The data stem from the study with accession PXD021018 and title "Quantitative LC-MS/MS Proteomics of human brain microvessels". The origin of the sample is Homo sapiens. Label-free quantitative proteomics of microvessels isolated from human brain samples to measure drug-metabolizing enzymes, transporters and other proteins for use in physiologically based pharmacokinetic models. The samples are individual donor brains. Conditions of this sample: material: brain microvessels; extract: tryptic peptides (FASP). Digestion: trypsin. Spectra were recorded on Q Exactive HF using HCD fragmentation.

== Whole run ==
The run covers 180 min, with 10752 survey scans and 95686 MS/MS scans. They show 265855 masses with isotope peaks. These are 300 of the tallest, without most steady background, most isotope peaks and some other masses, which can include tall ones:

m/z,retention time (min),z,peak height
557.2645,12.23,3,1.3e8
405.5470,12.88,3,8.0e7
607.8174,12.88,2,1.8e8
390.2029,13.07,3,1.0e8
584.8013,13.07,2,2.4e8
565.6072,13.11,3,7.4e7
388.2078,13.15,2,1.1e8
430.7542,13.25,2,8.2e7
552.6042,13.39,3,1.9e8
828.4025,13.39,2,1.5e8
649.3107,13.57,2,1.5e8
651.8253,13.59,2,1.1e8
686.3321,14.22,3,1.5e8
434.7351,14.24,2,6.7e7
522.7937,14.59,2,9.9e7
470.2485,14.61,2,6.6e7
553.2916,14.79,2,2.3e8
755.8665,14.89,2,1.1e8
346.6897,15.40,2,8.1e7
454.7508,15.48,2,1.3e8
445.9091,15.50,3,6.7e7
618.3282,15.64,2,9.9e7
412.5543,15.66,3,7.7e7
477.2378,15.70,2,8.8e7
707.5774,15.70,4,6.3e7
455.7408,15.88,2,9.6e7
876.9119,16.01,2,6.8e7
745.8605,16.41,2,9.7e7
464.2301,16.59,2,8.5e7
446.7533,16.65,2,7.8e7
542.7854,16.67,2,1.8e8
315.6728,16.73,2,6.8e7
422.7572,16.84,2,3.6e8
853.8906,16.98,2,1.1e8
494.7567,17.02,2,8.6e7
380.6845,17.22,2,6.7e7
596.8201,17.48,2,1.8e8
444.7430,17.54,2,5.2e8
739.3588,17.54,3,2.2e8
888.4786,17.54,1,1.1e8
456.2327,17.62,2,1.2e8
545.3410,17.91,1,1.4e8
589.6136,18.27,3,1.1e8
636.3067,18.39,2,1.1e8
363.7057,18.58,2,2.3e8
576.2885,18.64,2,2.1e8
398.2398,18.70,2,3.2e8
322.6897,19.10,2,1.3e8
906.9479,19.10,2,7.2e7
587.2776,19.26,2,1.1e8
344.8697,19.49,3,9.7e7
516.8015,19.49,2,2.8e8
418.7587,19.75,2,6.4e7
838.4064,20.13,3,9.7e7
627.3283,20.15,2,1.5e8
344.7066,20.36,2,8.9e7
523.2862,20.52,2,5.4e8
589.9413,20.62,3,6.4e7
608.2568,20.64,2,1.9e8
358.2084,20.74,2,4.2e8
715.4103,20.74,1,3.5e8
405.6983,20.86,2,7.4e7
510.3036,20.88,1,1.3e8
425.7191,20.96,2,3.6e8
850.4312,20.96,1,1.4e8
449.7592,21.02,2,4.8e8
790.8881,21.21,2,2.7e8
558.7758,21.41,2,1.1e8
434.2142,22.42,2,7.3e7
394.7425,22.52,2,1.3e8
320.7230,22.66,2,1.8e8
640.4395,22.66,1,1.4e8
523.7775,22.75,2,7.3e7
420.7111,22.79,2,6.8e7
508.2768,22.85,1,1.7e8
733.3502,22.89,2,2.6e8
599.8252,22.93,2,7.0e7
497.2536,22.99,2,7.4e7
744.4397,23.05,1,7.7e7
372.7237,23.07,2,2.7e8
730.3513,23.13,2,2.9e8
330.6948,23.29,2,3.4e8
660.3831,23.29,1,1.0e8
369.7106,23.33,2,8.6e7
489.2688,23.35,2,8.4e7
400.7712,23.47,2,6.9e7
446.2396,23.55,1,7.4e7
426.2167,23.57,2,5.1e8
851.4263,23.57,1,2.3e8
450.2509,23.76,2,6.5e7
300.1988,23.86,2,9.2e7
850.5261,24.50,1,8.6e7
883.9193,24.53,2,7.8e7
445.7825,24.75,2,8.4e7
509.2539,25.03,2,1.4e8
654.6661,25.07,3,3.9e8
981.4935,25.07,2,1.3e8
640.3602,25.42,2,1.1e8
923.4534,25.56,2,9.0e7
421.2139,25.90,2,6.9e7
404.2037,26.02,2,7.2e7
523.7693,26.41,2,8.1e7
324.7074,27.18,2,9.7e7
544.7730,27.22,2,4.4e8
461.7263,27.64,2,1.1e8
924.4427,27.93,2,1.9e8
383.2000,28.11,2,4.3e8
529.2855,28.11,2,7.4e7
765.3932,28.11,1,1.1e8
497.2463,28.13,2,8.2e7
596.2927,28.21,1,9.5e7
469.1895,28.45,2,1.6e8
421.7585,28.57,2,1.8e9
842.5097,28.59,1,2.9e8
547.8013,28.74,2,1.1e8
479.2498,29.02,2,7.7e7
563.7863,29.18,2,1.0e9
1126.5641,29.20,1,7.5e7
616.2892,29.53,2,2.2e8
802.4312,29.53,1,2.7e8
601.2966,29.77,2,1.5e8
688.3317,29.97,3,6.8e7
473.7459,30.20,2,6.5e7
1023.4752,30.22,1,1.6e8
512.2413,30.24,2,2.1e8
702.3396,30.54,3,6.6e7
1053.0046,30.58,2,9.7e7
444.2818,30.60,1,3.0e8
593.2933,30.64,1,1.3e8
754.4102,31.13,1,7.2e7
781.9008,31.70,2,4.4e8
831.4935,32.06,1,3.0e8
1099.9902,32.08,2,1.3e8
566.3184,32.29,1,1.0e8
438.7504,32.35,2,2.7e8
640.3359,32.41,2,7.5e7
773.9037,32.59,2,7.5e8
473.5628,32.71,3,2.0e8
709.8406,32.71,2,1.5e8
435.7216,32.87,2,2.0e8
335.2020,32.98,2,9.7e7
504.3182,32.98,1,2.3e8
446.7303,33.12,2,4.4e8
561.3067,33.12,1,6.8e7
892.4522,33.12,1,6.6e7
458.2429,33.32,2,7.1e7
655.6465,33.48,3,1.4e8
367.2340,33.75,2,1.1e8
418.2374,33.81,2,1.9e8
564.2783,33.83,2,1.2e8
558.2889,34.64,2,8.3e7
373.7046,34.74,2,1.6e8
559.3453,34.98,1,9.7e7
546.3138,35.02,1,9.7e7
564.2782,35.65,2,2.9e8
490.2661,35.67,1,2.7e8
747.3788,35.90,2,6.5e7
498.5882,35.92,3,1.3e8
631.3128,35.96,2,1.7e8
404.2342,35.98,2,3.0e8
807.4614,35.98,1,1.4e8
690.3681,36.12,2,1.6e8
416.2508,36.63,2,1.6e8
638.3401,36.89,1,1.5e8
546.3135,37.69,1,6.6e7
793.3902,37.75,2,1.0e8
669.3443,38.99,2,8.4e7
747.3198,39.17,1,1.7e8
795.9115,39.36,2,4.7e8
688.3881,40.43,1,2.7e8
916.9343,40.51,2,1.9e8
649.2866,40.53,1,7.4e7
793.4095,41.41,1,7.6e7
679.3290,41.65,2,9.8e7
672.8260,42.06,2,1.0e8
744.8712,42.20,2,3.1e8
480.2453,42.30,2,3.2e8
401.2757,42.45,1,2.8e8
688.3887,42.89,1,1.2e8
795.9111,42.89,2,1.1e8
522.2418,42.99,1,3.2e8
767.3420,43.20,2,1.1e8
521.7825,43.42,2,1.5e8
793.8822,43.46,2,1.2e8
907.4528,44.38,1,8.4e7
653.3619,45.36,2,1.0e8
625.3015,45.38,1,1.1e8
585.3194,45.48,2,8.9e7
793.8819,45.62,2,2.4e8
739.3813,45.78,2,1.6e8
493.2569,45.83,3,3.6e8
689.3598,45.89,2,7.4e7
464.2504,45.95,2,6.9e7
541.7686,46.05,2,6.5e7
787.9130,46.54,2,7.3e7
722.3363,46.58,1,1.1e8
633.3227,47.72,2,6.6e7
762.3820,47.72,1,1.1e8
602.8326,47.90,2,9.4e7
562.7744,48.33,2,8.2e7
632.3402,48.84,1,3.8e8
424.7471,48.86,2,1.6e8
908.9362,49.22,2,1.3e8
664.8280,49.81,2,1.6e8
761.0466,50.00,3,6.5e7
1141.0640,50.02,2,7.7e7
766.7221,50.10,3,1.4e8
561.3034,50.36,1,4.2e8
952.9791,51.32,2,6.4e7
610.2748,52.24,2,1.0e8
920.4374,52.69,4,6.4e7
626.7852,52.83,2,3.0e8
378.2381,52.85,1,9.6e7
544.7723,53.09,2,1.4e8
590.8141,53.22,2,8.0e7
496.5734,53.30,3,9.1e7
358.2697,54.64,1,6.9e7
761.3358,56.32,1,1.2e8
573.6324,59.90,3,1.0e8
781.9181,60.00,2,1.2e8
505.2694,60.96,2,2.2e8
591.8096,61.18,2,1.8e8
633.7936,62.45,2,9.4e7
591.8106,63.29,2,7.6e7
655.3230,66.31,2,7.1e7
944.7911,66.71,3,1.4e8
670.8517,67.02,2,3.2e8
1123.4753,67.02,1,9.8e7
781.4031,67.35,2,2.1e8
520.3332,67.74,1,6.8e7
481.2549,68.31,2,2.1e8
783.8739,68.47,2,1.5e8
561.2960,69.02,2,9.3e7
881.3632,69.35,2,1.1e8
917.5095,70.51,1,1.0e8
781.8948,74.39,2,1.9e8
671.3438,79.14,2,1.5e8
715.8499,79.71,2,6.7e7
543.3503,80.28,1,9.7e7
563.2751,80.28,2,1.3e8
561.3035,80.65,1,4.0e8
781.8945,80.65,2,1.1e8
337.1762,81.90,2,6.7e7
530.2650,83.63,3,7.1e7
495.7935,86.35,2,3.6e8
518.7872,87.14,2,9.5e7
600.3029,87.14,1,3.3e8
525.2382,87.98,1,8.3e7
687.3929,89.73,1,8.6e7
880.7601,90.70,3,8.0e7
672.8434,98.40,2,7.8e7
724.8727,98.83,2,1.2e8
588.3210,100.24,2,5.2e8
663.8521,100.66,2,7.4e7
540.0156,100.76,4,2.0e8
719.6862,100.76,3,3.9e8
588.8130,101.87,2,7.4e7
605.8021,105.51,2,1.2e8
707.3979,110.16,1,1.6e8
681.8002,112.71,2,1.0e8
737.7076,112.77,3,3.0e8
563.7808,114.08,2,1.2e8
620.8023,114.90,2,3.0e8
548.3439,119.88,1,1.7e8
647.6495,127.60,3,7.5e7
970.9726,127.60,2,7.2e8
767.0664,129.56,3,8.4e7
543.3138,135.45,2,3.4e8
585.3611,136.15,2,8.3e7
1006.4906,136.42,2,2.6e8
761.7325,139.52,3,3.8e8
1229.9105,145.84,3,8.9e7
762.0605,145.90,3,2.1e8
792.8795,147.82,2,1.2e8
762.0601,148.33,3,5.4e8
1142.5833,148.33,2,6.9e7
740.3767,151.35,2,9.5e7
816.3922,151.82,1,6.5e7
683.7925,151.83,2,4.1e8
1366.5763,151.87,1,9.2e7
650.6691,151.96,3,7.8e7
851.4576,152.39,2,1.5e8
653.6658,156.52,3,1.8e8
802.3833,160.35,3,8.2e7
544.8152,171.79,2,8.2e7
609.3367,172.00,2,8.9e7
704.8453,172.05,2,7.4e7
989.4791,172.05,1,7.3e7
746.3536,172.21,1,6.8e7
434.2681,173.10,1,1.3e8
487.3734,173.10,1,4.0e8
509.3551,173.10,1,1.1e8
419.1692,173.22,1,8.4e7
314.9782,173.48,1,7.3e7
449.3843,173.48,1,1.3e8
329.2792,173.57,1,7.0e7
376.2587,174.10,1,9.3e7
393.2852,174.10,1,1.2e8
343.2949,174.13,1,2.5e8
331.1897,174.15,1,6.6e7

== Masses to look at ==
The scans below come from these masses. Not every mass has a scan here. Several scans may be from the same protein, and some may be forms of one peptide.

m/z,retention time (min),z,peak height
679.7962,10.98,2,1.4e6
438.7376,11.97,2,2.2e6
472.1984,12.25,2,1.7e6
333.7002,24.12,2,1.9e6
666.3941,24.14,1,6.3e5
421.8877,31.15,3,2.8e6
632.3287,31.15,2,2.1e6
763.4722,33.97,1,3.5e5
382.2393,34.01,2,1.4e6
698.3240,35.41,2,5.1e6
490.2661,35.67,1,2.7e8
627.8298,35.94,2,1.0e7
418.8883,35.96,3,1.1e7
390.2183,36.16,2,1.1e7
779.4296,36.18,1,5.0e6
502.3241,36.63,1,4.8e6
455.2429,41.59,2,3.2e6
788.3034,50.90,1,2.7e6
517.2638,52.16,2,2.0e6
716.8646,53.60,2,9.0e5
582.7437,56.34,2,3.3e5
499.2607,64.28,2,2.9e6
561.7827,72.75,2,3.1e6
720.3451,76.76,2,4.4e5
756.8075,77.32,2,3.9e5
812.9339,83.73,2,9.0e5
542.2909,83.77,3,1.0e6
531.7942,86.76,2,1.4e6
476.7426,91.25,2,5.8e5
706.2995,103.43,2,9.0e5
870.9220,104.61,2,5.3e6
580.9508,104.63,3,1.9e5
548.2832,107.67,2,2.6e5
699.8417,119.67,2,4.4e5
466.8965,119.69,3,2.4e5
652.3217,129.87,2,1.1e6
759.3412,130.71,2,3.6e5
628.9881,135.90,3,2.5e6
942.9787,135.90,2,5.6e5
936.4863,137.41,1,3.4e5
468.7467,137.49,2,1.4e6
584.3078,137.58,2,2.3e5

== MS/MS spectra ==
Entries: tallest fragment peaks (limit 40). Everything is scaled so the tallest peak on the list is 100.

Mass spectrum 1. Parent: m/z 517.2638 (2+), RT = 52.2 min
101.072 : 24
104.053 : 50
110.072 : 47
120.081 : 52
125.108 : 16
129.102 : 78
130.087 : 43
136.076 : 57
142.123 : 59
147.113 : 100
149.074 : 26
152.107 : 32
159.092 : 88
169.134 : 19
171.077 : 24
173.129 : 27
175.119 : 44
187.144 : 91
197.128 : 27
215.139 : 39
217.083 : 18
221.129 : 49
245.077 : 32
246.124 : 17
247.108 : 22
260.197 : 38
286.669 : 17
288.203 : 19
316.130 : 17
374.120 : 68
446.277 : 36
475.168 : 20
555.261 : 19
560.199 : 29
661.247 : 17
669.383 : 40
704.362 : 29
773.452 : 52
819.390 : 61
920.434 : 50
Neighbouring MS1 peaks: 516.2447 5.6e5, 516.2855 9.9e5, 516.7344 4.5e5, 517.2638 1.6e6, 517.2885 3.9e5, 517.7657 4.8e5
Shortlist: {"LTDEEWIK": "very strong, 99%"}
Fragment matches:
147.113	y1 +K
260.197	y2 +I
446.277	y3 +W
704.362	y5 +EE
819.390	y6 +D
920.434	y7 +T
215.139	b2 +LT
129.102	y1-H2O
130.087	y1-NH3
197.128	b2-H2O
187.144	a2
374.120	internal DEE
475.168	internal TDEE
560.199	internal DEEW
159.092	immonium W

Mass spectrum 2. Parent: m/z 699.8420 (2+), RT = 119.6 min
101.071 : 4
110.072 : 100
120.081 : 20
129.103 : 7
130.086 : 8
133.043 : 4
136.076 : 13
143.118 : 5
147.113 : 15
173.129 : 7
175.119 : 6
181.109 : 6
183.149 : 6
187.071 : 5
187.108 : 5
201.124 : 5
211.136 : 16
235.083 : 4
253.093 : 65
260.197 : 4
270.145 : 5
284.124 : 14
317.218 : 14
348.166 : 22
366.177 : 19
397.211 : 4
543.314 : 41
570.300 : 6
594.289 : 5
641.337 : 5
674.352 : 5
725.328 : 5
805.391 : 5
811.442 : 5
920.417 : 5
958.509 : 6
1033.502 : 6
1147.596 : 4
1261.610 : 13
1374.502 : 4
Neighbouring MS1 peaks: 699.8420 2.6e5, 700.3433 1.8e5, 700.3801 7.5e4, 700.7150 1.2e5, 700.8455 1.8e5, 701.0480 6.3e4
Shortlist: {"HDILDMMPEGIK": "very strong, 99%"}
Fragment matches:
147.113	y1 +K
260.197	y2 +I
317.218	y3 +G
543.314	y5 +PE
674.352	y6 +M
805.391	y7 +M
920.417	y8 +D
1033.502	y9 +L
1261.610	y11 +DI
253.093	b2 +HD
366.177	b3 +I
594.289	b5 +LD
725.328	b6 +M
129.103	y1-H2O
130.086	y1-NH3
235.083	b2-H2O
348.166	b3-H2O
187.071	internal EG
284.124	internal PEG
397.211	internal PEGI
110.072	immonium H

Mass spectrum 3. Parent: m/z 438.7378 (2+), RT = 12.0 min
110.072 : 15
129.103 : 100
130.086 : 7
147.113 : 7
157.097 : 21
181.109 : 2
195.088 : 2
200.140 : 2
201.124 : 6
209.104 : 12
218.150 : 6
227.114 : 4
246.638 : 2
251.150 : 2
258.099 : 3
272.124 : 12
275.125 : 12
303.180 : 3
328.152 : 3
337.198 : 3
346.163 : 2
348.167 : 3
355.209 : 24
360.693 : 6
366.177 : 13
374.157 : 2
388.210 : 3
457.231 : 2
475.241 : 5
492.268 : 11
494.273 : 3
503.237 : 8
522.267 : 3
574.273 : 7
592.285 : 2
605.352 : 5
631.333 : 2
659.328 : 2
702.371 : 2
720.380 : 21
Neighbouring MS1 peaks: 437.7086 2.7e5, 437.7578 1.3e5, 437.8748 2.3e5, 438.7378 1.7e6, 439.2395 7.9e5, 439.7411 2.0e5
Shortlist: {"GVDLHHAK": "very strong, 99%"}
Fragment matches:
147.113	y1 +K
218.150	y2 +A
355.209	y3 +H
492.268	y4 +H
246.638	y4++
605.352	y5 +L
303.180	y5++
720.380	y6 +D
360.693	y6++
157.097	b2 +GV
272.124	b3 +D
522.267	b5 +LH
659.328	b6 +H
130.086	y1-NH3
200.140	y2-H2O
201.124	y2-NH3
337.198	y3-H2O
475.241	y4-NH3
702.371	y6-H2O
129.103	a2
494.273	a5
631.333	a6
181.109	internal HA-CO
209.104	internal HA
251.150	internal LH
275.125	internal HH
346.163	internal HHA
366.177	internal DLH
388.210	internal LHH
503.237	internal DLHH
110.072	immonium H

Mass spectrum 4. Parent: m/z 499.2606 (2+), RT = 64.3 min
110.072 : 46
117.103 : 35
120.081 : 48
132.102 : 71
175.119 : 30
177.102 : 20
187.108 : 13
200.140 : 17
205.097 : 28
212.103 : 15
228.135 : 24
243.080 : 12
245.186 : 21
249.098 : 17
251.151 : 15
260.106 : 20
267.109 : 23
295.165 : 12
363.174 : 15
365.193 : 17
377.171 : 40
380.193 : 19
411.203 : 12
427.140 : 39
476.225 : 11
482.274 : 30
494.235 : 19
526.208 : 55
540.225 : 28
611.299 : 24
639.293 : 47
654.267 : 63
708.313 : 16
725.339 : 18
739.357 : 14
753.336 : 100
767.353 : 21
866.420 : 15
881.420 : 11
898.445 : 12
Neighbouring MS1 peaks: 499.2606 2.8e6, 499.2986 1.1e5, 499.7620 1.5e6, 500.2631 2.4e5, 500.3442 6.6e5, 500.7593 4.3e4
Shortlist: {"VC(+57.02)EHLNLL": "very strong, 99%"}
Fragment matches:
132.102	y1 +L
245.186	y2 +L
898.445	y7
260.106	b2 +VC(+57.02)
526.208	b4 +EH
639.293	b5 +L
753.336	b6 +N
377.171	b6++
866.420	b7 +L
881.420	y7-NH3
611.299	a5
725.339	a6
200.140	internal LN-CO
228.135	internal LN
249.098	internal EH-H2O
251.151	internal HL
267.109	internal EH
365.193	internal HLN
380.193	internal EHL
427.140	internal C(+57.02)EH
494.235	internal EHLN
540.225	internal C(+57.02)EHL
110.072	immonium H

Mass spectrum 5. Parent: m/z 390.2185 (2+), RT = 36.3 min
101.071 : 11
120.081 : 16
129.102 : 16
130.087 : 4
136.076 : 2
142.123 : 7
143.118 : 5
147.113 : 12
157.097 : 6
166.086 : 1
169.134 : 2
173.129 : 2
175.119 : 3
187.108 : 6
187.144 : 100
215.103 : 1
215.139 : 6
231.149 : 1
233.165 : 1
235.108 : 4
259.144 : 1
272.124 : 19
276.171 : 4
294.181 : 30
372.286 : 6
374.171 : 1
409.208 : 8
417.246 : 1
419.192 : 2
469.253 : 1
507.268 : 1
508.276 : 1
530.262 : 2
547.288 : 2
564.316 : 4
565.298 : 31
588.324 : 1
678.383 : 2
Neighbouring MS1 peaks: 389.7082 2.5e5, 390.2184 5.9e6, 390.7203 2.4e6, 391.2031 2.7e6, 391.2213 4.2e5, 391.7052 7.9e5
Shortlist: {"TIGVDFK": "very strong, 99%"}
Fragment matches:
147.113	y1 +K
294.181	y2 +F
409.208	y3 +D
508.276	y4 +V
565.298	y5 +G
678.383	y6 +I
215.139	b2 +TI
129.102	y1-H2O
130.087	y1-NH3
276.171	y2-H2O
547.288	y5-H2O
187.144	a2
157.097	internal GV
187.108	internal VD-CO
215.103	internal VD
272.124	internal GVD
419.192	internal GVDF
120.081	immonium F

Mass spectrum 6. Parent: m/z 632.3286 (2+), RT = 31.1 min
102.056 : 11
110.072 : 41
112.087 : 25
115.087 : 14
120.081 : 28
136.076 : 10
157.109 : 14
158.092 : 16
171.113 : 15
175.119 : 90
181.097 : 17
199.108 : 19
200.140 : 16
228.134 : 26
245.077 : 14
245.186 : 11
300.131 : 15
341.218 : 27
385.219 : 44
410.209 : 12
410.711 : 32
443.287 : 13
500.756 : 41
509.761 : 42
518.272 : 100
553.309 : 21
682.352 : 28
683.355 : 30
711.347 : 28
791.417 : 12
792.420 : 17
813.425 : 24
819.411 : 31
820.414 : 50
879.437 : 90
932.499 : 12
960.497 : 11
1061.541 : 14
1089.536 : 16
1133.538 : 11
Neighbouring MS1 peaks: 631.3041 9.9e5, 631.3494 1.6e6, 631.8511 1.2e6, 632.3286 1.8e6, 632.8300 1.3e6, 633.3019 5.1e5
Shortlist: {"IDRPAPYFER": "very strong, 99%"}
Fragment matches:
175.119	y1 +R
711.347	y5
879.437	y7 +PA
518.272	y8++ +R
385.219	b3 +IDR
553.309	b5 +PA
813.425	b7 +PY
960.497	b8 +F
1089.536	b9 +E
157.109	y1-H2O
158.092	y1-NH3
509.761	y8-NH3++
1133.538	y9-NH3
932.499	a8
1061.541	a9
102.056	immonium E
112.087	immonium R-NH3
120.081	immonium F
136.076	immonium Y

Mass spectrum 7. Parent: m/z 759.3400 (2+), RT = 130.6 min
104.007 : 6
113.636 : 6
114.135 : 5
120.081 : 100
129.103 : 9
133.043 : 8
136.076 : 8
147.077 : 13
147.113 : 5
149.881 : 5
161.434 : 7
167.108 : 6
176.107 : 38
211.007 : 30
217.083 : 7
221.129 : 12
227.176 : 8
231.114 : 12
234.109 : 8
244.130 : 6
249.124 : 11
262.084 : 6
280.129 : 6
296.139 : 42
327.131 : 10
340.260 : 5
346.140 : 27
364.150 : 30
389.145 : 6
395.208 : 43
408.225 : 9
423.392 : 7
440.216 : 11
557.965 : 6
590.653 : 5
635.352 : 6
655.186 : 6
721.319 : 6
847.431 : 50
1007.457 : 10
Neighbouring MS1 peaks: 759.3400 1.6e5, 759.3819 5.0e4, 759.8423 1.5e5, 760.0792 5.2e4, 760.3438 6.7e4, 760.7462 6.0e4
Shortlist: {"FTDFC(+57.02)PDNLFNK": "very strong, 99%"}
Fragment matches:
147.113	y1 +K
408.225	y3 +FN
635.352	y5 +NL
847.431	y7 +PD
1007.457	y8 +C(+57.02)
249.124	b2 +FT
364.150	b3 +D
129.103	y1-H2O
244.130	y2-NH3
231.114	b2-H2O
346.140	b3-H2O
221.129	a2
217.083	internal TD
327.131	internal PDN
440.216	internal PDNL
120.081	immonium F
133.043	immonium C(cam)

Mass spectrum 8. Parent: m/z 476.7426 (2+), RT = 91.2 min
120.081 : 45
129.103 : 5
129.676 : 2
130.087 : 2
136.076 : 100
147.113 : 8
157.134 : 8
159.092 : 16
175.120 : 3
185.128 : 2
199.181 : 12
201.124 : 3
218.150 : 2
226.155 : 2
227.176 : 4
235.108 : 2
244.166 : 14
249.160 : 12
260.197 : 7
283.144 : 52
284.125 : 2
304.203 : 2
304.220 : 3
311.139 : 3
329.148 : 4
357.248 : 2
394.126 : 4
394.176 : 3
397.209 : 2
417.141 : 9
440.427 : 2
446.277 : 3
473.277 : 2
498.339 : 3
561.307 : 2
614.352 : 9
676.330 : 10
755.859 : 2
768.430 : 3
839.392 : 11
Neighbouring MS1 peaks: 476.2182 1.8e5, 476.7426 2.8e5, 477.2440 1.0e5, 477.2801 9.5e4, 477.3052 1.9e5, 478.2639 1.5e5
Shortlist: {"LYDDWLK": "strong, 90%"}
Fragment matches:
147.113	y1 +K
260.197	y2 +L
446.277	y3 +W
561.307	y4 +D
676.330	y5 +D
839.392	y6 +Y
129.103	y1-H2O
130.087	y1-NH3
249.160	a2
394.126	internal YDD
417.141	internal DDW
136.076	immonium Y
159.092	immonium W

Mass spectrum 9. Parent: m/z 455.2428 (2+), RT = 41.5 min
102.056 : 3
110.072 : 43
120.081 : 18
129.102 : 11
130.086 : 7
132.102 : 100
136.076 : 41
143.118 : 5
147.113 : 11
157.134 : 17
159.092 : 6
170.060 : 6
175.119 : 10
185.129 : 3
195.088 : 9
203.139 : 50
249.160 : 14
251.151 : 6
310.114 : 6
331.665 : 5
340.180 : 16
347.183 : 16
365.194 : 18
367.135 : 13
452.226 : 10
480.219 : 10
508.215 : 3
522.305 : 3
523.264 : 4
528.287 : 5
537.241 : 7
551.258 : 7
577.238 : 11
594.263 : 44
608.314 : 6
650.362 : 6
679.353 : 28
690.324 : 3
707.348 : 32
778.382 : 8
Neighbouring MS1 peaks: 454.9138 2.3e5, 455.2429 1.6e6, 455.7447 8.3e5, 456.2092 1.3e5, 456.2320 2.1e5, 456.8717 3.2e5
Shortlist: {"NLHGDGLAI": "weak, 50%", "NLHGDGIAL": "weak, 50%"}
These differ only by I and L, which have the same mass.
Fragment matches for the leading candidate:
132.102	y1 +I
203.139	y2 +A
365.194	b3 +NLH
537.241	b5 +GD
594.263	b6 +G
707.348	b7 +L
778.382	b8 +A
185.129	y2-H2O
347.183	b3-H2O
577.238	b6-NH3
690.324	b7-NH3
679.353	a7
195.088	internal HG
251.151	internal LH
310.114	internal HGD
367.135	internal HGDG
110.072	immonium H

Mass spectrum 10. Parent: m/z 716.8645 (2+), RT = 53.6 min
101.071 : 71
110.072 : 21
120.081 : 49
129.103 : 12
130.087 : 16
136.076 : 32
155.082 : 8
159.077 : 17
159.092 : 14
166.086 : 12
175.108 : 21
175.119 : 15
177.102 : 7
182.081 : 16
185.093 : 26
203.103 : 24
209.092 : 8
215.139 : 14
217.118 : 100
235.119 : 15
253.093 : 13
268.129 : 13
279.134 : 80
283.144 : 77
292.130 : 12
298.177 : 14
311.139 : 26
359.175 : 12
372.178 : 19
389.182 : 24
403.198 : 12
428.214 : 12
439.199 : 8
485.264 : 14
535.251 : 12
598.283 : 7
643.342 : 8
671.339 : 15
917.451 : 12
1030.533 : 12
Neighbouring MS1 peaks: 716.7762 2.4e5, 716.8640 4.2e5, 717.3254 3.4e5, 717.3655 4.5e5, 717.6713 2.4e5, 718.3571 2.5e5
Shortlist: {"TTITEPHHIWPT": "moderate, 70%"}
Fragment matches:
217.118	y2 +PT
403.198	y3 +W
203.103	b2 +TT
917.451	b8
1030.533	b9 +I
185.093	b2-H2O
298.177	b3-H2O
175.108	a2
372.178	internal PHH
485.264	internal PHHI
671.339	internal PHHIW
110.072	immonium H
159.092	immonium W

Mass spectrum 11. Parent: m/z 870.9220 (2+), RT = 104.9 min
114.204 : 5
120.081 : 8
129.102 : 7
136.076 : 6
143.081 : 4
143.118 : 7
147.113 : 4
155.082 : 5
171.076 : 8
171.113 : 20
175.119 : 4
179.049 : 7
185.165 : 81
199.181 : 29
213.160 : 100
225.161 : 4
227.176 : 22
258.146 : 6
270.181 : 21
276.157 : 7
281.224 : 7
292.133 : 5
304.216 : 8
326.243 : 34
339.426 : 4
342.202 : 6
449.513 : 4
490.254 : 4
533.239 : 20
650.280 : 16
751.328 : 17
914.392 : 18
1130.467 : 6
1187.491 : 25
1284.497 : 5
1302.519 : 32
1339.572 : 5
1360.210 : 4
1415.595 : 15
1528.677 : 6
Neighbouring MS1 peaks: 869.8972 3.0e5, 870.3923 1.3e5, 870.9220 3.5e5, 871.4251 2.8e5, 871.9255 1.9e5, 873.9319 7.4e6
Shortlist: {"VILLDGSEYTC(+57.02)DVEK": "very strong, 99%"}
Fragment matches:
147.113	y1 +K
276.157	y2 +E
490.254	y4 +DV
650.280	y5 +C(+57.02)
751.328	y6 +T
914.392	y7 +Y
1130.467	y9 +SE
1187.491	y10 +G
1302.519	y11 +D
1415.595	y12 +L
1528.677	y13 +L
213.160	b2 +VI
326.243	b3 +L
129.102	y1-H2O
258.146	y2-H2O
1284.497	y11-H2O
185.165	a2
199.181	internal IL-CO
227.176	internal IL
342.202	internal LLD
136.076	immonium Y

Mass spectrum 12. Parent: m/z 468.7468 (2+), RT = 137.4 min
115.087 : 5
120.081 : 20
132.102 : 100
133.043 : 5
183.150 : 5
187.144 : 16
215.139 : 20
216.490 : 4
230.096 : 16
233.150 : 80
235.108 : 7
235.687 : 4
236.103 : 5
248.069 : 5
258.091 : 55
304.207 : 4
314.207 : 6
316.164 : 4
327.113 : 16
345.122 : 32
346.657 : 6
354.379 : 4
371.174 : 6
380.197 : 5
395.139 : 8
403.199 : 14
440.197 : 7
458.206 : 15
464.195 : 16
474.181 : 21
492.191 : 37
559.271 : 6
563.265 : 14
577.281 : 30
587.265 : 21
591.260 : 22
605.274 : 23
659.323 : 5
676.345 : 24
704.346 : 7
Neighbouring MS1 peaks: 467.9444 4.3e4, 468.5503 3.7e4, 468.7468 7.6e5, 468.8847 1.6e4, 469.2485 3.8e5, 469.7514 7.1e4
Shortlist: {"LPC(+57.02)SFVTL": "very strong, 99%"}
Fragment matches:
132.102	y1 +L
233.150	y2 +T
371.174	b3 +LPC(+57.02)
458.206	b4 +S
605.274	b5 +F
704.346	b6 +V
215.139	y2-H2O
314.207	y3-H2O
440.197	b4-H2O
587.265	b5-H2O
183.150	a2
577.281	a5
676.345	a6
230.096	internal PC(+57.02)-CO
235.108	internal SF
248.069	internal C(+57.02)S
258.091	internal PC(+57.02)
327.113	internal PC(+57.02)S-H2O
345.122	internal PC(+57.02)S
395.139	internal C(+57.02)SF
492.191	internal PC(+57.02)SF
591.260	internal PC(+57.02)SFV
120.081	immonium F
133.043	immonium C(cam)

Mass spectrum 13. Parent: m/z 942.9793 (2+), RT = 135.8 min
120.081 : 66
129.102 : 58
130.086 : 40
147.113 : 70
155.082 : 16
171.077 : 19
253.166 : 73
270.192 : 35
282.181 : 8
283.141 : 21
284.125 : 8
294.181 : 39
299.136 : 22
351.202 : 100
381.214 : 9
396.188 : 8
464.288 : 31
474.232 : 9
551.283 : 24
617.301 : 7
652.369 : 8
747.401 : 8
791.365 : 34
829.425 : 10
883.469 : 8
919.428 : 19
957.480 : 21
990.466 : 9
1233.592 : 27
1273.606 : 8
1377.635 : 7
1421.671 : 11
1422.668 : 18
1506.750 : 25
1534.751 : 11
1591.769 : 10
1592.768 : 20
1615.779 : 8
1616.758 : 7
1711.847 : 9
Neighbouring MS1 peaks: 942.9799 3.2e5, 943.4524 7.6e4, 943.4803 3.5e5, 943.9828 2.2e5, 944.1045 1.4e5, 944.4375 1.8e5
Shortlist: {"IRPGEFEQFESTIGFK": "very strong, 99%"}
Fragment matches:
147.113	y1 +K
294.181	y2 +F
351.202	y3 +G
464.288	y4 +I
652.369	y6 +ST
1615.779	y14
270.192	b2 +IR
829.425	b7
957.480	b8 +Q
1233.592	b10 +FE
617.301	b10++
1421.671	b12 +ST
1534.751	b13 +I
1591.769	b14 +G
129.102	y1-H2O
130.086	y1-NH3
253.166	b2-NH3
1506.750	a13
155.082	internal PG
284.125	internal PGE
120.081	immonium F
1422.668	b12 isotope

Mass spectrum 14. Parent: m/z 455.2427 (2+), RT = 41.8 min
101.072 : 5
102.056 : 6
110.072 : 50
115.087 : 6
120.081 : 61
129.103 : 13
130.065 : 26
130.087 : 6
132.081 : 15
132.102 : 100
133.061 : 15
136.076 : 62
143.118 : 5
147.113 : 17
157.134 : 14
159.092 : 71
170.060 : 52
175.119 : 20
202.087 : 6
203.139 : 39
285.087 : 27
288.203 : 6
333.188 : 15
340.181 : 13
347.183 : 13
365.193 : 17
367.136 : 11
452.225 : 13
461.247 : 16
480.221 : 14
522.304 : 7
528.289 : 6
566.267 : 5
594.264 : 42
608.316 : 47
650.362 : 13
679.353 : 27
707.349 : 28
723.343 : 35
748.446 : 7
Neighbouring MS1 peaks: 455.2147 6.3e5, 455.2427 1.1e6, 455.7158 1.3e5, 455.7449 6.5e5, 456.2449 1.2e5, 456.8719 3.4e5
Shortlist: {"NLHGDGLAI": "weak, 50%", "NLHGDGIAL": "weak, 50%"}
These differ only by I and L, which have the same mass.
Fragment matches for the leading candidate:
132.102	y1 +I
203.139	y2 +A
365.193	b3 +NLH
594.264	b6 +GDG
707.349	b7 +L
347.183	b3-H2O
566.267	a6
679.353	a7
367.136	internal HGDG
110.072	immonium H

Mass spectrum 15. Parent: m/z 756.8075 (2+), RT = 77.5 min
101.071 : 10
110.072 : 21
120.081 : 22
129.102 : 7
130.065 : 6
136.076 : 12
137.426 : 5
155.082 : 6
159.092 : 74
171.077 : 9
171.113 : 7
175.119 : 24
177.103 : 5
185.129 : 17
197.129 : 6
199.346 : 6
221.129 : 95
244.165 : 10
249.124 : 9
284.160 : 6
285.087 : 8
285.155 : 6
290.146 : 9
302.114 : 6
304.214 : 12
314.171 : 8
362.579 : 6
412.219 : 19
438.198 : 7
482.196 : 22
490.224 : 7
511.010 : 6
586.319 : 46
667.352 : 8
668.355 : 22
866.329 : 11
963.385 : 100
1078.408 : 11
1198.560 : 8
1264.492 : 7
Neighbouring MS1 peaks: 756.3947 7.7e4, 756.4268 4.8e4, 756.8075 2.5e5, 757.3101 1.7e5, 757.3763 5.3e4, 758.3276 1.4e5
Shortlist: {"TFWDPSC(+57.02)EAEDR": "very strong, 99%"}
Fragment matches:
175.119	y1 +R
290.146	y2 +D
490.224	y4 +AE
866.329	y7 +SC(+57.02)E
963.385	y8 +P
482.196	y8++
1078.408	y9 +D
1264.492	y10 +W
249.124	b2 +TF
221.129	a2
302.114	internal WD
120.081	immonium F
159.092	immonium W

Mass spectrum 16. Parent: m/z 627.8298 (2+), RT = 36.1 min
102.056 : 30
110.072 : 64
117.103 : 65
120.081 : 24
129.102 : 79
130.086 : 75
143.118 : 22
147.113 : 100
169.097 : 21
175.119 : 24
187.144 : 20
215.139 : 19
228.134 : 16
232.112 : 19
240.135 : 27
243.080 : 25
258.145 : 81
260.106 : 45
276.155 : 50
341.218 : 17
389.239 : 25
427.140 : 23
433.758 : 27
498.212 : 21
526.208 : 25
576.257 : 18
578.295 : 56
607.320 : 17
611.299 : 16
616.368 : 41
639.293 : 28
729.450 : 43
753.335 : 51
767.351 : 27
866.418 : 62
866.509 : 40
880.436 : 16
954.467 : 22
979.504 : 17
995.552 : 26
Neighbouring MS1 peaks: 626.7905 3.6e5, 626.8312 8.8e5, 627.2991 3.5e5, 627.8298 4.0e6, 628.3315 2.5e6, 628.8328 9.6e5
Against scan 4, this peptide measures about 257.14 Da heavier. Shared peaks include scan 4's b2, b4, b5, b6 and b7. Shifted by that mass: scan 4's y1 to 389.239 (y3 here).
Shortlist: {"VC(+57.02)EHLNLLEK": "very strong, 99%"}
Fragment matches:
147.113	y1 +K
276.155	y2 +E
389.239	y3 +L
616.368	y5 +NL
729.450	y6 +L
866.509	y7 +H
433.758	y7++
995.552	y8 +E
578.295	y9++ +C(+57.02)
260.106	b2 +VC(+57.02)
526.208	b4 +EH
639.293	b5 +L
753.335	b6 +N
866.418	b7 +L
979.504	b8 +L
129.102	y1-H2O
130.086	y1-NH3
258.145	y2-H2O
232.112	a2
498.212	a4
611.299	a5
228.134	internal LN
341.218	internal LNL
427.140	internal C(+57.02)EH
102.056	immonium E
110.072	immonium H

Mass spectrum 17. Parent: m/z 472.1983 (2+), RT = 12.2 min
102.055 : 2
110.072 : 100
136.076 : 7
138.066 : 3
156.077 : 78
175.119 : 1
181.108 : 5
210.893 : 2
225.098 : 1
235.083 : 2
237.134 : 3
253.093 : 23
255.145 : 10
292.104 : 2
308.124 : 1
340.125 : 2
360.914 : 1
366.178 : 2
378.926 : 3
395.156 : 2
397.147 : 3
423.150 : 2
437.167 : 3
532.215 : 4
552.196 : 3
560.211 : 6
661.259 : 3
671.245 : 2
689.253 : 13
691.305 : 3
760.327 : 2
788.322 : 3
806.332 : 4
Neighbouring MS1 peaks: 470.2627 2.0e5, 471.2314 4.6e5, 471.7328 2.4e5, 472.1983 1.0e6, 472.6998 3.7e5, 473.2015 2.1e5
Shortlist: {"HDSGYEVH": "very strong, 99%"}
Fragment matches:
156.077	y1 +H
255.145	y2 +V
691.305	y6
806.332	y7 +D
253.093	b2 +HD
340.125	b3 +S
397.147	b4 +G
560.211	b5 +Y
689.253	b6 +E
788.322	b7 +V
138.066	y1-H2O
237.134	y2-H2O
366.178	y3-H2O
235.083	b2-H2O
671.245	b6-H2O
225.098	a2
532.215	a5
661.259	a6
760.327	a7
308.124	internal SGY
423.150	internal DSGY
437.167	internal SGYE
102.055	immonium E
110.072	immonium H
136.076	immonium Y

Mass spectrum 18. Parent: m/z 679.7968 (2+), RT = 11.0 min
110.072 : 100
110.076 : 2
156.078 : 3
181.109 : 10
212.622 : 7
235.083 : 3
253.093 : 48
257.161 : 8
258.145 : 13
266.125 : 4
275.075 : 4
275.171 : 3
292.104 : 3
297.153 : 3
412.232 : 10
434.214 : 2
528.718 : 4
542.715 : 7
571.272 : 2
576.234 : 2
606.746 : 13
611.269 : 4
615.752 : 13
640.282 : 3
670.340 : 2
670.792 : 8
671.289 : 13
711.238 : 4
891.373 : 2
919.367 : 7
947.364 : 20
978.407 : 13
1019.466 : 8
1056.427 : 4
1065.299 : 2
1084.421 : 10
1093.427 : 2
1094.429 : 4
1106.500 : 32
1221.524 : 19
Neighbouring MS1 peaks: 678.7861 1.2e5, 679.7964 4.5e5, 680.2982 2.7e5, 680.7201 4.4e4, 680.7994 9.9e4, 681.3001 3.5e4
Relative to scan 17, the neutral mass is about 415.20 Da heavier. The peaks in common include that scan's b2. Moved by the same mass: that scan's y6 to 1106.500 (y9 here), y7 to 1221.524 (y10 here).
Shortlist: {"HDSGYEVHHQK with a sodium ion in place of a proton (+21.982 Da); the site is not settled": "strong, 90%"}
Fragment matches:
275.171	y2 +QK
412.232	y3 +H
1019.466	y8
1106.500	y9 +S
1221.524	y10 +D
611.269	y10++
253.093	b2 +HD
711.238	b6
947.364	b8 +VH
1084.421	b9 +H
542.715	b9++
606.746	b10++ +Q
257.161	y2-H2O
258.145	y2-NH3
235.083	b2-H2O
919.367	a8
1056.427	a9
670.792	precursor-H2O++
671.289	precursor-NH3++
266.125	internal HQ
110.072	immonium H

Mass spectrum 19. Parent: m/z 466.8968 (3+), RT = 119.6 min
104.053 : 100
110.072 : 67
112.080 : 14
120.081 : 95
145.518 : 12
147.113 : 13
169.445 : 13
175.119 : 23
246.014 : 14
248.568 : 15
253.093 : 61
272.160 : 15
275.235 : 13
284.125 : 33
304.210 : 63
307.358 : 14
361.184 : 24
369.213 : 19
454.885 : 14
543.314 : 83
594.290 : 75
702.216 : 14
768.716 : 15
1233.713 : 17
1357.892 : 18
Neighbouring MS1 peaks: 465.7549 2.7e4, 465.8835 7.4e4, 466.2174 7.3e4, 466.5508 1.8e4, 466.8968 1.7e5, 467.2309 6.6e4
The same neutral mass as scan 2, at another charge and at about the same time. Shared peaks include scan 2's b2, b5, y1 and y5.
Shortlist: {"HDILDMMPEGIK": "moderate, 80%"}
Fragment matches:
147.113	y1 +K
543.314	y5
272.160	y5++
253.093	b2 +HD
594.290	b5 +ILD
284.125	internal PEG
104.053	immonium M
110.072	immonium H

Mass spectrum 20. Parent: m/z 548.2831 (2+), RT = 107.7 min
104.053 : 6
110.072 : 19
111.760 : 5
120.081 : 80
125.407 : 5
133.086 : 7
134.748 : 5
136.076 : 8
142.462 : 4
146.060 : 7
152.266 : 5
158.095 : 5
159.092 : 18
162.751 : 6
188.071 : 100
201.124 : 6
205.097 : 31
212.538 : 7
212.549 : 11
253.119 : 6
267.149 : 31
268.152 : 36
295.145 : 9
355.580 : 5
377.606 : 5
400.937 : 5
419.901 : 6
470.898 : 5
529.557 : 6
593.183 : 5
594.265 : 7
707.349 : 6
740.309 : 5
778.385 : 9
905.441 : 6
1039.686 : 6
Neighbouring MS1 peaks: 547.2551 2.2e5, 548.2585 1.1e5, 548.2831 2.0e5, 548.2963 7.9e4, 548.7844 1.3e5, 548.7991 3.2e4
Shortlist: {"NLHGDGLAIW": "weak, 45%", "NLHGDGIALW": "weak, 45%"}
These differ only by I and L, which have the same mass.
Fragment matches for the leading candidate:
205.097	y1 +W
594.265	b6
707.349	b7 +L
778.385	b8 +A
110.072	immonium H
159.092	immonium W

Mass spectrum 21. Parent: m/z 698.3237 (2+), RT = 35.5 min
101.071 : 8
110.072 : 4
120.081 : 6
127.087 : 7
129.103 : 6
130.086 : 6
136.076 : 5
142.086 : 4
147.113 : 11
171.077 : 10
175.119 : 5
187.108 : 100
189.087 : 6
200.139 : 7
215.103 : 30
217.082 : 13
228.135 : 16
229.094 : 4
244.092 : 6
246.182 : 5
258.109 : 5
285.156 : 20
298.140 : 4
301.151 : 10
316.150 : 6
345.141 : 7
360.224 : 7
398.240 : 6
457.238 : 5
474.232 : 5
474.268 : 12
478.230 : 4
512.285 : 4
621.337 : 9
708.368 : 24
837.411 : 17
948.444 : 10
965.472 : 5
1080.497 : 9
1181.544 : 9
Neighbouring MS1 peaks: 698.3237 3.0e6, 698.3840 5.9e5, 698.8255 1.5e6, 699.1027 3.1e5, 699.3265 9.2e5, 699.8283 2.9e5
Shortlist: {"DVTDQESFNNVK": "very strong, 99%"}
Fragment matches:
147.113	y1 +K
246.182	y2 +V
360.224	y3 +N
474.268	y4 +N
621.337	y5 +F
708.368	y6 +S
837.411	y7 +E
965.472	y8 +Q
1080.497	y9 +D
1181.544	y10 +T
215.103	b2 +DV
316.150	b3 +T
129.103	y1-H2O
130.086	y1-NH3
457.238	y4-NH3
948.444	y8-NH3
474.232	y8-H2O++
298.140	b3-H2O
187.108	a2
189.087	internal TD-CO
217.082	internal TD
229.094	internal NN
244.092	internal DQ
258.109	internal QE
345.141	internal TDQ
101.071	immonium Q
120.081	immonium F

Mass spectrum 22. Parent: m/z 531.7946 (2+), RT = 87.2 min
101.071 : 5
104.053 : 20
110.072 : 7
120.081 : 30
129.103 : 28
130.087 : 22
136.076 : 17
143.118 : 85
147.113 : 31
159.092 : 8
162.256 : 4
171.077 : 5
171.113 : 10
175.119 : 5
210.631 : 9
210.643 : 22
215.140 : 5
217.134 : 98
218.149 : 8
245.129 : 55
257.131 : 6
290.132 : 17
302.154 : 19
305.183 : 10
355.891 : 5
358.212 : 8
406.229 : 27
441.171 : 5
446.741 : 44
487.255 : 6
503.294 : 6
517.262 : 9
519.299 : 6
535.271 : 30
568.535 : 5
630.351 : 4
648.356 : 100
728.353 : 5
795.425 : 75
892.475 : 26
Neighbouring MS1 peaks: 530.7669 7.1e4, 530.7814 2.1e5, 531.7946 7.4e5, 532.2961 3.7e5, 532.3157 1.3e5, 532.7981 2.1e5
Shortlist: {"GIPFLETSAK": "weak, 60%", "GIPFIETSAK": "very weak, 35%"}
These differ only by I and L, which have the same mass.
Fragment matches for the leading candidate:
147.113	y1 +K
218.149	y2 +A
305.183	y3 +S
406.229	y4 +T
535.271	y5 +E
648.356	y6 +L
795.425	y7 +F
892.475	y8 +P
446.741	y8++
171.113	b2 +GI
129.103	y1-H2O
130.087	y1-NH3
517.262	y5-H2O
630.351	y6-H2O
143.118	a2
217.134	internal PF-CO
245.129	internal PF
358.212	internal IPF
487.255	internal PFLE
120.081	immonium F

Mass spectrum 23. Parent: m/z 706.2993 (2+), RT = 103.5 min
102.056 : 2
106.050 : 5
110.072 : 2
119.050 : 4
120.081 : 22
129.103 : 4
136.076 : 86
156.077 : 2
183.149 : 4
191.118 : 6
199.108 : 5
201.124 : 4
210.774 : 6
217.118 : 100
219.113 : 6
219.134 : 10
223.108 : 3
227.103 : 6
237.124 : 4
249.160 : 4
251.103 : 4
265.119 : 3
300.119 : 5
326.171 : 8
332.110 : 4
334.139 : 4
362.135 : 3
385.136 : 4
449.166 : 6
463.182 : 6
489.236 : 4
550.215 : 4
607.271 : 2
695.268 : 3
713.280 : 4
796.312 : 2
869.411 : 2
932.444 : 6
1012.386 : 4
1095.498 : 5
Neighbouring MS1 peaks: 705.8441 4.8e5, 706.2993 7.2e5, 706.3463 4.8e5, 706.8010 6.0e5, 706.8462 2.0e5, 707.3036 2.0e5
Shortlist: {"FADDTYTESYIS": "very strong, 99%"}
Fragment matches:
106.050	y1 +S
219.134	y2 +I
219.113	b2 +FA
334.139	b3 +D
449.166	b4 +D
550.215	b5 +T
713.280	b6 +Y
201.124	y2-H2O
695.268	b6-H2O
796.312	b7-H2O
1012.386	b9-H2O
191.118	a2
223.108	internal SY-CO
237.124	internal TY-CO
251.103	internal SY
265.119	internal TY
332.110	internal DDT
102.056	immonium E
120.081	immonium F
136.076	immonium Y

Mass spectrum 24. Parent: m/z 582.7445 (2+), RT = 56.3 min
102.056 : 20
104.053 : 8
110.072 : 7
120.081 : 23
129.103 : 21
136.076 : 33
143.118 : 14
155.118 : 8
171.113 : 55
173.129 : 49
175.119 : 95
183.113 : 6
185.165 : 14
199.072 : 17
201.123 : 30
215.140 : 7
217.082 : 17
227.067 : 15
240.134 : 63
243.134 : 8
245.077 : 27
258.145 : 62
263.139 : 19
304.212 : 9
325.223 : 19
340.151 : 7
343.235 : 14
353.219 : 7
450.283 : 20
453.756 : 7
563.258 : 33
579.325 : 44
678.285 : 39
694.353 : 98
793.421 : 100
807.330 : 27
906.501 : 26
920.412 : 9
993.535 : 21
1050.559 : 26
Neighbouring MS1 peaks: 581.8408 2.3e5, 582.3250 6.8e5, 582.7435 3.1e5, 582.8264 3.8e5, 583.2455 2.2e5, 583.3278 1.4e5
Shortlist: {"EDLEDSWDR": "very strong, 99%"}
Fragment matches:
175.119	y1 +R
563.258	y4 +SWD
678.285	y5 +D
807.330	y6 +E
920.412	y7 +L
245.077	b2 +ED
227.067	b2-H2O
340.151	b3-H2O
102.056	a1
217.082	a2

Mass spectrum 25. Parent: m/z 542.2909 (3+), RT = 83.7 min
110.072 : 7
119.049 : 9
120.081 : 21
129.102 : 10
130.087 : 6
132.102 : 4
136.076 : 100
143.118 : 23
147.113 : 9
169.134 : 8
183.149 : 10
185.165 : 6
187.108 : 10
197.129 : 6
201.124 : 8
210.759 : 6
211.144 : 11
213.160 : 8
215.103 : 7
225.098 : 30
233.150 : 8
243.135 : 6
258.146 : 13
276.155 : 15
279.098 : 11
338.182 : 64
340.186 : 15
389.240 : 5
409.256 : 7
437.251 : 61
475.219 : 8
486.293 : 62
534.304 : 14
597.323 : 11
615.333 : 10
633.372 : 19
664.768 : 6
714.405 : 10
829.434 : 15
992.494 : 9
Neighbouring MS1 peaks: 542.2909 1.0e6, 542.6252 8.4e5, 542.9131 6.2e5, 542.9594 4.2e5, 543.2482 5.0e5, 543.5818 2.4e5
Shortlist: {"SHLVPVYDVEPLEK": "very strong, 99%"}
Fragment matches:
147.113	y1 +K
276.155	y2 +E
389.240	y3 +L
486.293	y4 +P
615.333	y5 +E
714.405	y6 +V
829.434	y7 +D
992.494	y8 +Y
225.098	b2 +SH
338.182	b3 +L
437.251	b4 +V
534.304	b5 +P
633.372	b6 +V
129.102	y1-H2O
130.087	y1-NH3
258.146	y2-H2O
597.323	y5-H2O
409.256	a4
169.134	internal VP-CO
183.149	internal PL-CO
185.165	internal LV-CO
187.108	internal DV-CO
197.129	internal VP
211.144	internal PL
213.160	internal LV
215.103	internal DV
243.135	internal LE
279.098	internal YD
340.186	internal EPL
475.219	internal PVYD
110.072	immonium H
136.076	immonium Y

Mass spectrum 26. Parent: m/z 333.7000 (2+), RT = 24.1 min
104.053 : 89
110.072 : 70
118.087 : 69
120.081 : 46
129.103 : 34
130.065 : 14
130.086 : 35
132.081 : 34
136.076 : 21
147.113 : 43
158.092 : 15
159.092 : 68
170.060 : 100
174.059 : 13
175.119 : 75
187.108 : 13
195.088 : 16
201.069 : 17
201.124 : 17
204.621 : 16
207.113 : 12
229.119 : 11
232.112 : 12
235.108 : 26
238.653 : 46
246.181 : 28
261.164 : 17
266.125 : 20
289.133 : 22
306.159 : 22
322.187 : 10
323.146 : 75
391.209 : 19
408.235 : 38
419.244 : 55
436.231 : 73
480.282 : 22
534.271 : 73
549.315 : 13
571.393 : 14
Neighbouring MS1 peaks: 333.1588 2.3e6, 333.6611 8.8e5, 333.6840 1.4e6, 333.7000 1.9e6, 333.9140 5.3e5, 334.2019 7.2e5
Shortlist: {"GAHGIIV": "strong, 95%"}
Fragment matches:
118.087	y1 +V
266.125	b3 +GAH
323.146	b4 +G
436.231	b5 +I
549.315	b6 +I
408.235	a5
110.072	immonium H

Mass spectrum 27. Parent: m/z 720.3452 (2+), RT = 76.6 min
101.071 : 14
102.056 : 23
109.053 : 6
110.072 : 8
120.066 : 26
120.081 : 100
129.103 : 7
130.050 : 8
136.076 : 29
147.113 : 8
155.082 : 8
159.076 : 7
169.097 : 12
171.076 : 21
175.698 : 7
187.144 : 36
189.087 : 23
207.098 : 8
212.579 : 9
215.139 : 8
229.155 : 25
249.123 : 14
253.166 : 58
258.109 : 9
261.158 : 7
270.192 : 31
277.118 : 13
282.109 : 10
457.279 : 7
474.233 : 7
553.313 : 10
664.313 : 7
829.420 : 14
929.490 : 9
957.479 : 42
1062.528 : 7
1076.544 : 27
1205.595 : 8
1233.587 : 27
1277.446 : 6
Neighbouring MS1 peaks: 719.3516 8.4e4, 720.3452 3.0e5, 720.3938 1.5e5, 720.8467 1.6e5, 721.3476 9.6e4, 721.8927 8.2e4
Relative to scan 13, the neutral mass is about 445.27 Da lighter. The peaks in common include scan 13's b2, b7, b8 and b10. Shifted by that mass: scan 13's y6 to 207.098 (y2 here).
Shortlist: {"IRPGEFEQFEST": "very strong, 99%"}
Fragment matches:
120.066	y1 +T
207.098	y2 +S
270.192	b2 +IR
553.313	b5 +PGE
829.420	b7 +FE
957.479	b8 +Q
1233.587	b10 +FE
102.056	y1-H2O
189.087	y2-H2O
253.166	b2-NH3
929.490	a8
1205.595	a10
155.082	internal PG
249.123	internal EF-CO
258.109	internal EQ
277.118	internal EF
101.071	immonium Q
120.081	immonium F

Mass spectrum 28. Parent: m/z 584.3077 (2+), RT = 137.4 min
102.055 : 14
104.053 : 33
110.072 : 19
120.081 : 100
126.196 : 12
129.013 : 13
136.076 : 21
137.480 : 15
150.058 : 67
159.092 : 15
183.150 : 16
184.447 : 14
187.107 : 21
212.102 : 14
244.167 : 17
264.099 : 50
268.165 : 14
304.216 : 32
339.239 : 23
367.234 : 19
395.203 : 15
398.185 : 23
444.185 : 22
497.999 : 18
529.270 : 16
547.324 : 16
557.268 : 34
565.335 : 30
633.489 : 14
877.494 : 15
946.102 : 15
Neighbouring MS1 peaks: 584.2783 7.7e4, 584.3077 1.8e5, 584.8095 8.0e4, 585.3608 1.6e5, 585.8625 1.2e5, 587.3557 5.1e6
Shortlist: {"VPGLPTPIENM": "strong, 85%"}
Fragment matches:
150.058	y1 +M
264.099	y2 +N
367.234	b4
565.335	b6 +PT
547.324	b6-H2O
339.239	a4
268.165	internal PGL
102.055	immonium E
104.053	immonium M

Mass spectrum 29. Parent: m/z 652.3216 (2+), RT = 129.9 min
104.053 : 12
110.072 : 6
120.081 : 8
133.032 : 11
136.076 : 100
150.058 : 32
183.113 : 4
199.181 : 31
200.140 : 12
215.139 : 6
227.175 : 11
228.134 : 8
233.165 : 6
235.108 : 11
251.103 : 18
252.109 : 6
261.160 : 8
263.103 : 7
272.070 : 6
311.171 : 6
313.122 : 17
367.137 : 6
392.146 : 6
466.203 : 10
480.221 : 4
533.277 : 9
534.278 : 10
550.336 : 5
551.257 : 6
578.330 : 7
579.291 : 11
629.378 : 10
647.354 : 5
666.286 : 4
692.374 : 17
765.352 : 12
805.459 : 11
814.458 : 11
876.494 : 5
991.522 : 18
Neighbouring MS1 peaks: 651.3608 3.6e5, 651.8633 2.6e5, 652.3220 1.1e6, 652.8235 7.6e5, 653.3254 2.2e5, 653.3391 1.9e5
Shortlist: {"LIVDHNIADYM": "very strong, 99%"}
Fragment matches:
150.058	y1 +M
313.122	y2 +Y
227.175	b2 +LI
578.330	b5 +VDH
692.374	b6 +N
805.459	b7 +I
876.494	b8 +A
991.522	b9 +D
199.181	a2
550.336	a5
200.140	internal NI-CO
228.134	internal NI
252.109	internal HN
367.137	internal DHN
466.203	internal VDHN
480.221	internal DHNI
104.053	immonium M
110.072	immonium H
136.076	immonium Y

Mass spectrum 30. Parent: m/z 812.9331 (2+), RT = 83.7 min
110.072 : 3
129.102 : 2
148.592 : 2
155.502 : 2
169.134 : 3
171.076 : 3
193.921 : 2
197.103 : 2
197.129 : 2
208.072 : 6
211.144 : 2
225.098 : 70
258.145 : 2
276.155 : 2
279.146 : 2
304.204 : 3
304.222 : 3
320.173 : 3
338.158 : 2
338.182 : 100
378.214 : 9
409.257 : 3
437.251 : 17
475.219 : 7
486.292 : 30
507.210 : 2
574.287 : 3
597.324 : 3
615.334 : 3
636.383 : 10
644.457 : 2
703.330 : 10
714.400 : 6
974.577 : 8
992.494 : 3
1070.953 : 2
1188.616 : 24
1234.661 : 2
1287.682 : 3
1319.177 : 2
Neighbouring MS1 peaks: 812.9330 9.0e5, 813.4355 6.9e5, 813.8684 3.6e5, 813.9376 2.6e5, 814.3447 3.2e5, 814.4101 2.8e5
The same neutral mass as scan 25, in a different charge state and at about the same time. Shared peaks include scan 25's b2, b3, b4, y2, y4, y5, y6 and y8.
Shortlist: {"SHLVPVYDVEPLEK": "very strong, 99%"}
Fragment matches:
276.155	y2 +EK
486.292	y4 +PL
615.334	y5 +E
714.400	y6 +V
992.494	y8 +YD
1188.616	y10 +PV
1287.682	y11 +V
225.098	b2 +SH
338.182	b3 +L
437.251	b4 +V
129.102	y1-H2O
258.145	y2-H2O
597.324	y5-H2O
320.173	b3-H2O
197.103	a2
409.257	a4
169.134	internal VP-CO
197.129	internal VP
211.144	internal PL
475.219	internal PVYD
507.210	internal YDVE
574.287	internal PVYDV
703.330	internal PVYDVE
110.072	immonium H

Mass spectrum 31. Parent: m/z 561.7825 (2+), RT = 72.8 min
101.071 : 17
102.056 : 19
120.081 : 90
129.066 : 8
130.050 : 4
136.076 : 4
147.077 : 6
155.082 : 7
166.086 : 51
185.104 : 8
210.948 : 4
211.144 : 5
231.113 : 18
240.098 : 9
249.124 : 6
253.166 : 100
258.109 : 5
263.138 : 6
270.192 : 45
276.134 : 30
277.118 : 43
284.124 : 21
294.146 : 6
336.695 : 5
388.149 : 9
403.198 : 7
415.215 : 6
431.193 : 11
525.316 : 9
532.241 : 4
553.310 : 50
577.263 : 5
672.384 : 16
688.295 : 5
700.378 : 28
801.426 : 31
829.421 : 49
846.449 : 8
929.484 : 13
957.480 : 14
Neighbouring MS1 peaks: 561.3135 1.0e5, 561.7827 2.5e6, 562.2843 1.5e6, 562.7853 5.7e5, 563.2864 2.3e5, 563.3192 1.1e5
Relative to scan 27, the neutral mass is about 317.13 Da lighter. The peaks in common include that scan's b2, b5, b7 and b8.
Shortlist: {"IRPGEFEQF": "very strong, 99%"}
Fragment matches:
166.086	y1 +F
294.146	y2 +Q
270.192	b2 +IR
553.310	b5 +PGE
700.378	b6 +F
829.421	b7 +E
415.215	b7++
957.480	b8 +Q
276.134	y2-H2O
277.118	y2-NH3
253.166	b2-NH3
525.316	a5
672.384	a6
801.426	a7
929.484	a8
155.082	internal PG
240.098	internal EQ-H2O
258.109	internal EQ
284.124	internal PGE
431.193	internal PGEF
688.295	internal PGEFEQ
101.071	immonium Q
102.056	immonium E
120.081	immonium F

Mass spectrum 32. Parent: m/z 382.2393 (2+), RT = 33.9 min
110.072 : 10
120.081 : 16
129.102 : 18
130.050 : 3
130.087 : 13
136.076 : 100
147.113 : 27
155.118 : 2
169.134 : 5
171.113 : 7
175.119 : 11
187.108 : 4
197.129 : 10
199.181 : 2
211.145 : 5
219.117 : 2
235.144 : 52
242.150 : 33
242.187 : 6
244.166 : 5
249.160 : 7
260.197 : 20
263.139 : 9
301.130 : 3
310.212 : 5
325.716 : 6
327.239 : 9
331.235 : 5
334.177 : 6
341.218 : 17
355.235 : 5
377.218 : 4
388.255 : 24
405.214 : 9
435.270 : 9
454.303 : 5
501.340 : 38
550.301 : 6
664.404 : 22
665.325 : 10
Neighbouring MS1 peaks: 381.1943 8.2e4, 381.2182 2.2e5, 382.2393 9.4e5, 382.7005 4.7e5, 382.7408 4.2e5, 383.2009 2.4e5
Shortlist: {"VYLGALK": "strong, 95%"}
Fragment matches:
147.113	y1 +K
260.197	y2 +L
331.235	y3 +A
388.255	y4 +G
501.340	y5 +L
664.404	y6 +Y
263.139	b2 +VY
129.102	y1-H2O
130.087	y1-NH3
242.187	y2-H2O
235.144	a2
171.113	internal LG
242.150	internal LGA
334.177	internal YLG
355.235	internal LGAL
405.214	internal YLGA
136.076	immonium Y

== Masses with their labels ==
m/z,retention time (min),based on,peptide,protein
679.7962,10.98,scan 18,"HDSGYEVHHQK plus a sodium ion in place of a proton (+21.982 Da), site not determined",APP
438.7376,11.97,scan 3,GVDLHHAK,EPB41L3 (or a close relative)
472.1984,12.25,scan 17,HDSGYEVH,APP
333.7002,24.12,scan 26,GAHGIIV,RAB1A (or a close relative)
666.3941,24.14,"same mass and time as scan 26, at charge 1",GAHGIIV,RAB1A (or a close relative)
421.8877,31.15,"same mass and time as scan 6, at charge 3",IDRPAPYFER,EPB41L3
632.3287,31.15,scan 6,IDRPAPYFER,EPB41L3
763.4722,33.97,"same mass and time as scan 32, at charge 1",VYLGALK,PRPF8
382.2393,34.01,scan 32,VYLGALK,PRPF8
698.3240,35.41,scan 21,DVTDQESFNNVK,RAB1A
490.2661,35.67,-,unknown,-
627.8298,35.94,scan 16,VC(+57.02)EHLNLLEK,EPB41L3 (or a close relative)
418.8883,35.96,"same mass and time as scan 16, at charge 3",VC(+57.02)EHLNLLEK,EPB41L3 (or a close relative)
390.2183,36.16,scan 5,TIGVDFK,RAB1A (or a close relative)
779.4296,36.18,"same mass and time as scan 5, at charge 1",TIGVDFK,RAB1A (or a close relative)
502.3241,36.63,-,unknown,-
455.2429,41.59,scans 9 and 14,NLHGDGLAI (I or L uncertain),LMAN2 (or a close relative)
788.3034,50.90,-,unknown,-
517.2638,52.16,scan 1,LTDEEWIK,PRPF8
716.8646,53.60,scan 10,TTITEPHHIWPT (uncertain),"PRPF8, if the peptide is right"
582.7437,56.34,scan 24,EDLEDSWDR,PRPF8
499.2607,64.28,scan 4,VC(+57.02)EHLNLL,EPB41L3 (or a close relative)
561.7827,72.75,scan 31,IRPGEFEQF,EPB41L3
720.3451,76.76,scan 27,IRPGEFEQFEST,EPB41L3
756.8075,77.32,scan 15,TFWDPSC(+57.02)EAEDR,ENG
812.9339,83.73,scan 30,SHLVPVYDVEPLEK,PRPF8
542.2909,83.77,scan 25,SHLVPVYDVEPLEK,PRPF8
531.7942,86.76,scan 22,GIPFLETSAK (I or L uncertain),RAB1A (or a close relative)
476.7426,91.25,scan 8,LYDDWLK,PRPF8
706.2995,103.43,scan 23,FADDTYTESYIS,RAB1A (or a close relative)
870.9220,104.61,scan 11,VILLDGSEYTC(+57.02)DVEK,EPB41L3
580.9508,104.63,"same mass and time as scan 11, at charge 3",VILLDGSEYTC(+57.02)DVEK,EPB41L3
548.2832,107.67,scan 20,NLHGDGLAIW (I or L uncertain),LMAN2 (or a close relative)
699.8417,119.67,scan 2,HDILDMMPEGIK,PRPF8
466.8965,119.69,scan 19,HDILDMMPEGIK (uncertain),"PRPF8, if the peptide is right"
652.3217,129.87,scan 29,LIVDHNIADYM,PRPF8
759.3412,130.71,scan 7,FTDFC(+57.02)PDNLFNK,STXBP3
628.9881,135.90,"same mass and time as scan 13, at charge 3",IRPGEFEQFESTIGFK,EPB41L3
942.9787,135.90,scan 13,IRPGEFEQFESTIGFK,EPB41L3
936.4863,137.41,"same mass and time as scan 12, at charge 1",LPC(+57.02)SFVTL,EPB41L3
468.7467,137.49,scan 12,LPC(+57.02)SFVTL,EPB41L3
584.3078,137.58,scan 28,VPGLPTPIENM,PRPF8

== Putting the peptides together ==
- Scans 1, 2, 8, 24, 25, 28, 29, 30 and 32: 8 peptides of Pre-mRNA-processing-splicing factor 8 (PRPF8, Q6P2Q9). These scans cover residues 87-93, 691-702, 728-738, 903-916, 999-1009, 1406-1414, 1919-1925 and 1971-1978 of its 2335 residues. Scans 10 and 19 may belong here too.
- Scans 3, 4, 6, 11, 12, 13, 16, 27 and 31: 9 peptides of Band 4.1-like protein 3 (EPB41L3, Q9Y2J2). These scans cover residues 114-128, 139-148, 218-225, 297-304, 351-366 and 423-432 of its 1087 residues. 3 of the peptides could also come from a close relative.
- Scans 5, 21, 22, 23 and 26: 5 peptides of Ras-related protein Rab-1A (RAB1A, P62820). These scans cover residues 31-49, 83-89, 92-103 and 147-156 of its 205 residues. 4 of the peptides could also come from a close relative.
- Scans 9, 14 and 20: 2 peptides of Vesicular integral-membrane protein VIP36 (LMAN2, Q12907). These scans cover residues 127-136 of its 356 residues. Each could also come from a close relative.
- Scans 17 and 18: 2 peptides of Amyloid-beta precursor protein (APP, P05067). These scans cover residues 677-687 of its 770 residues.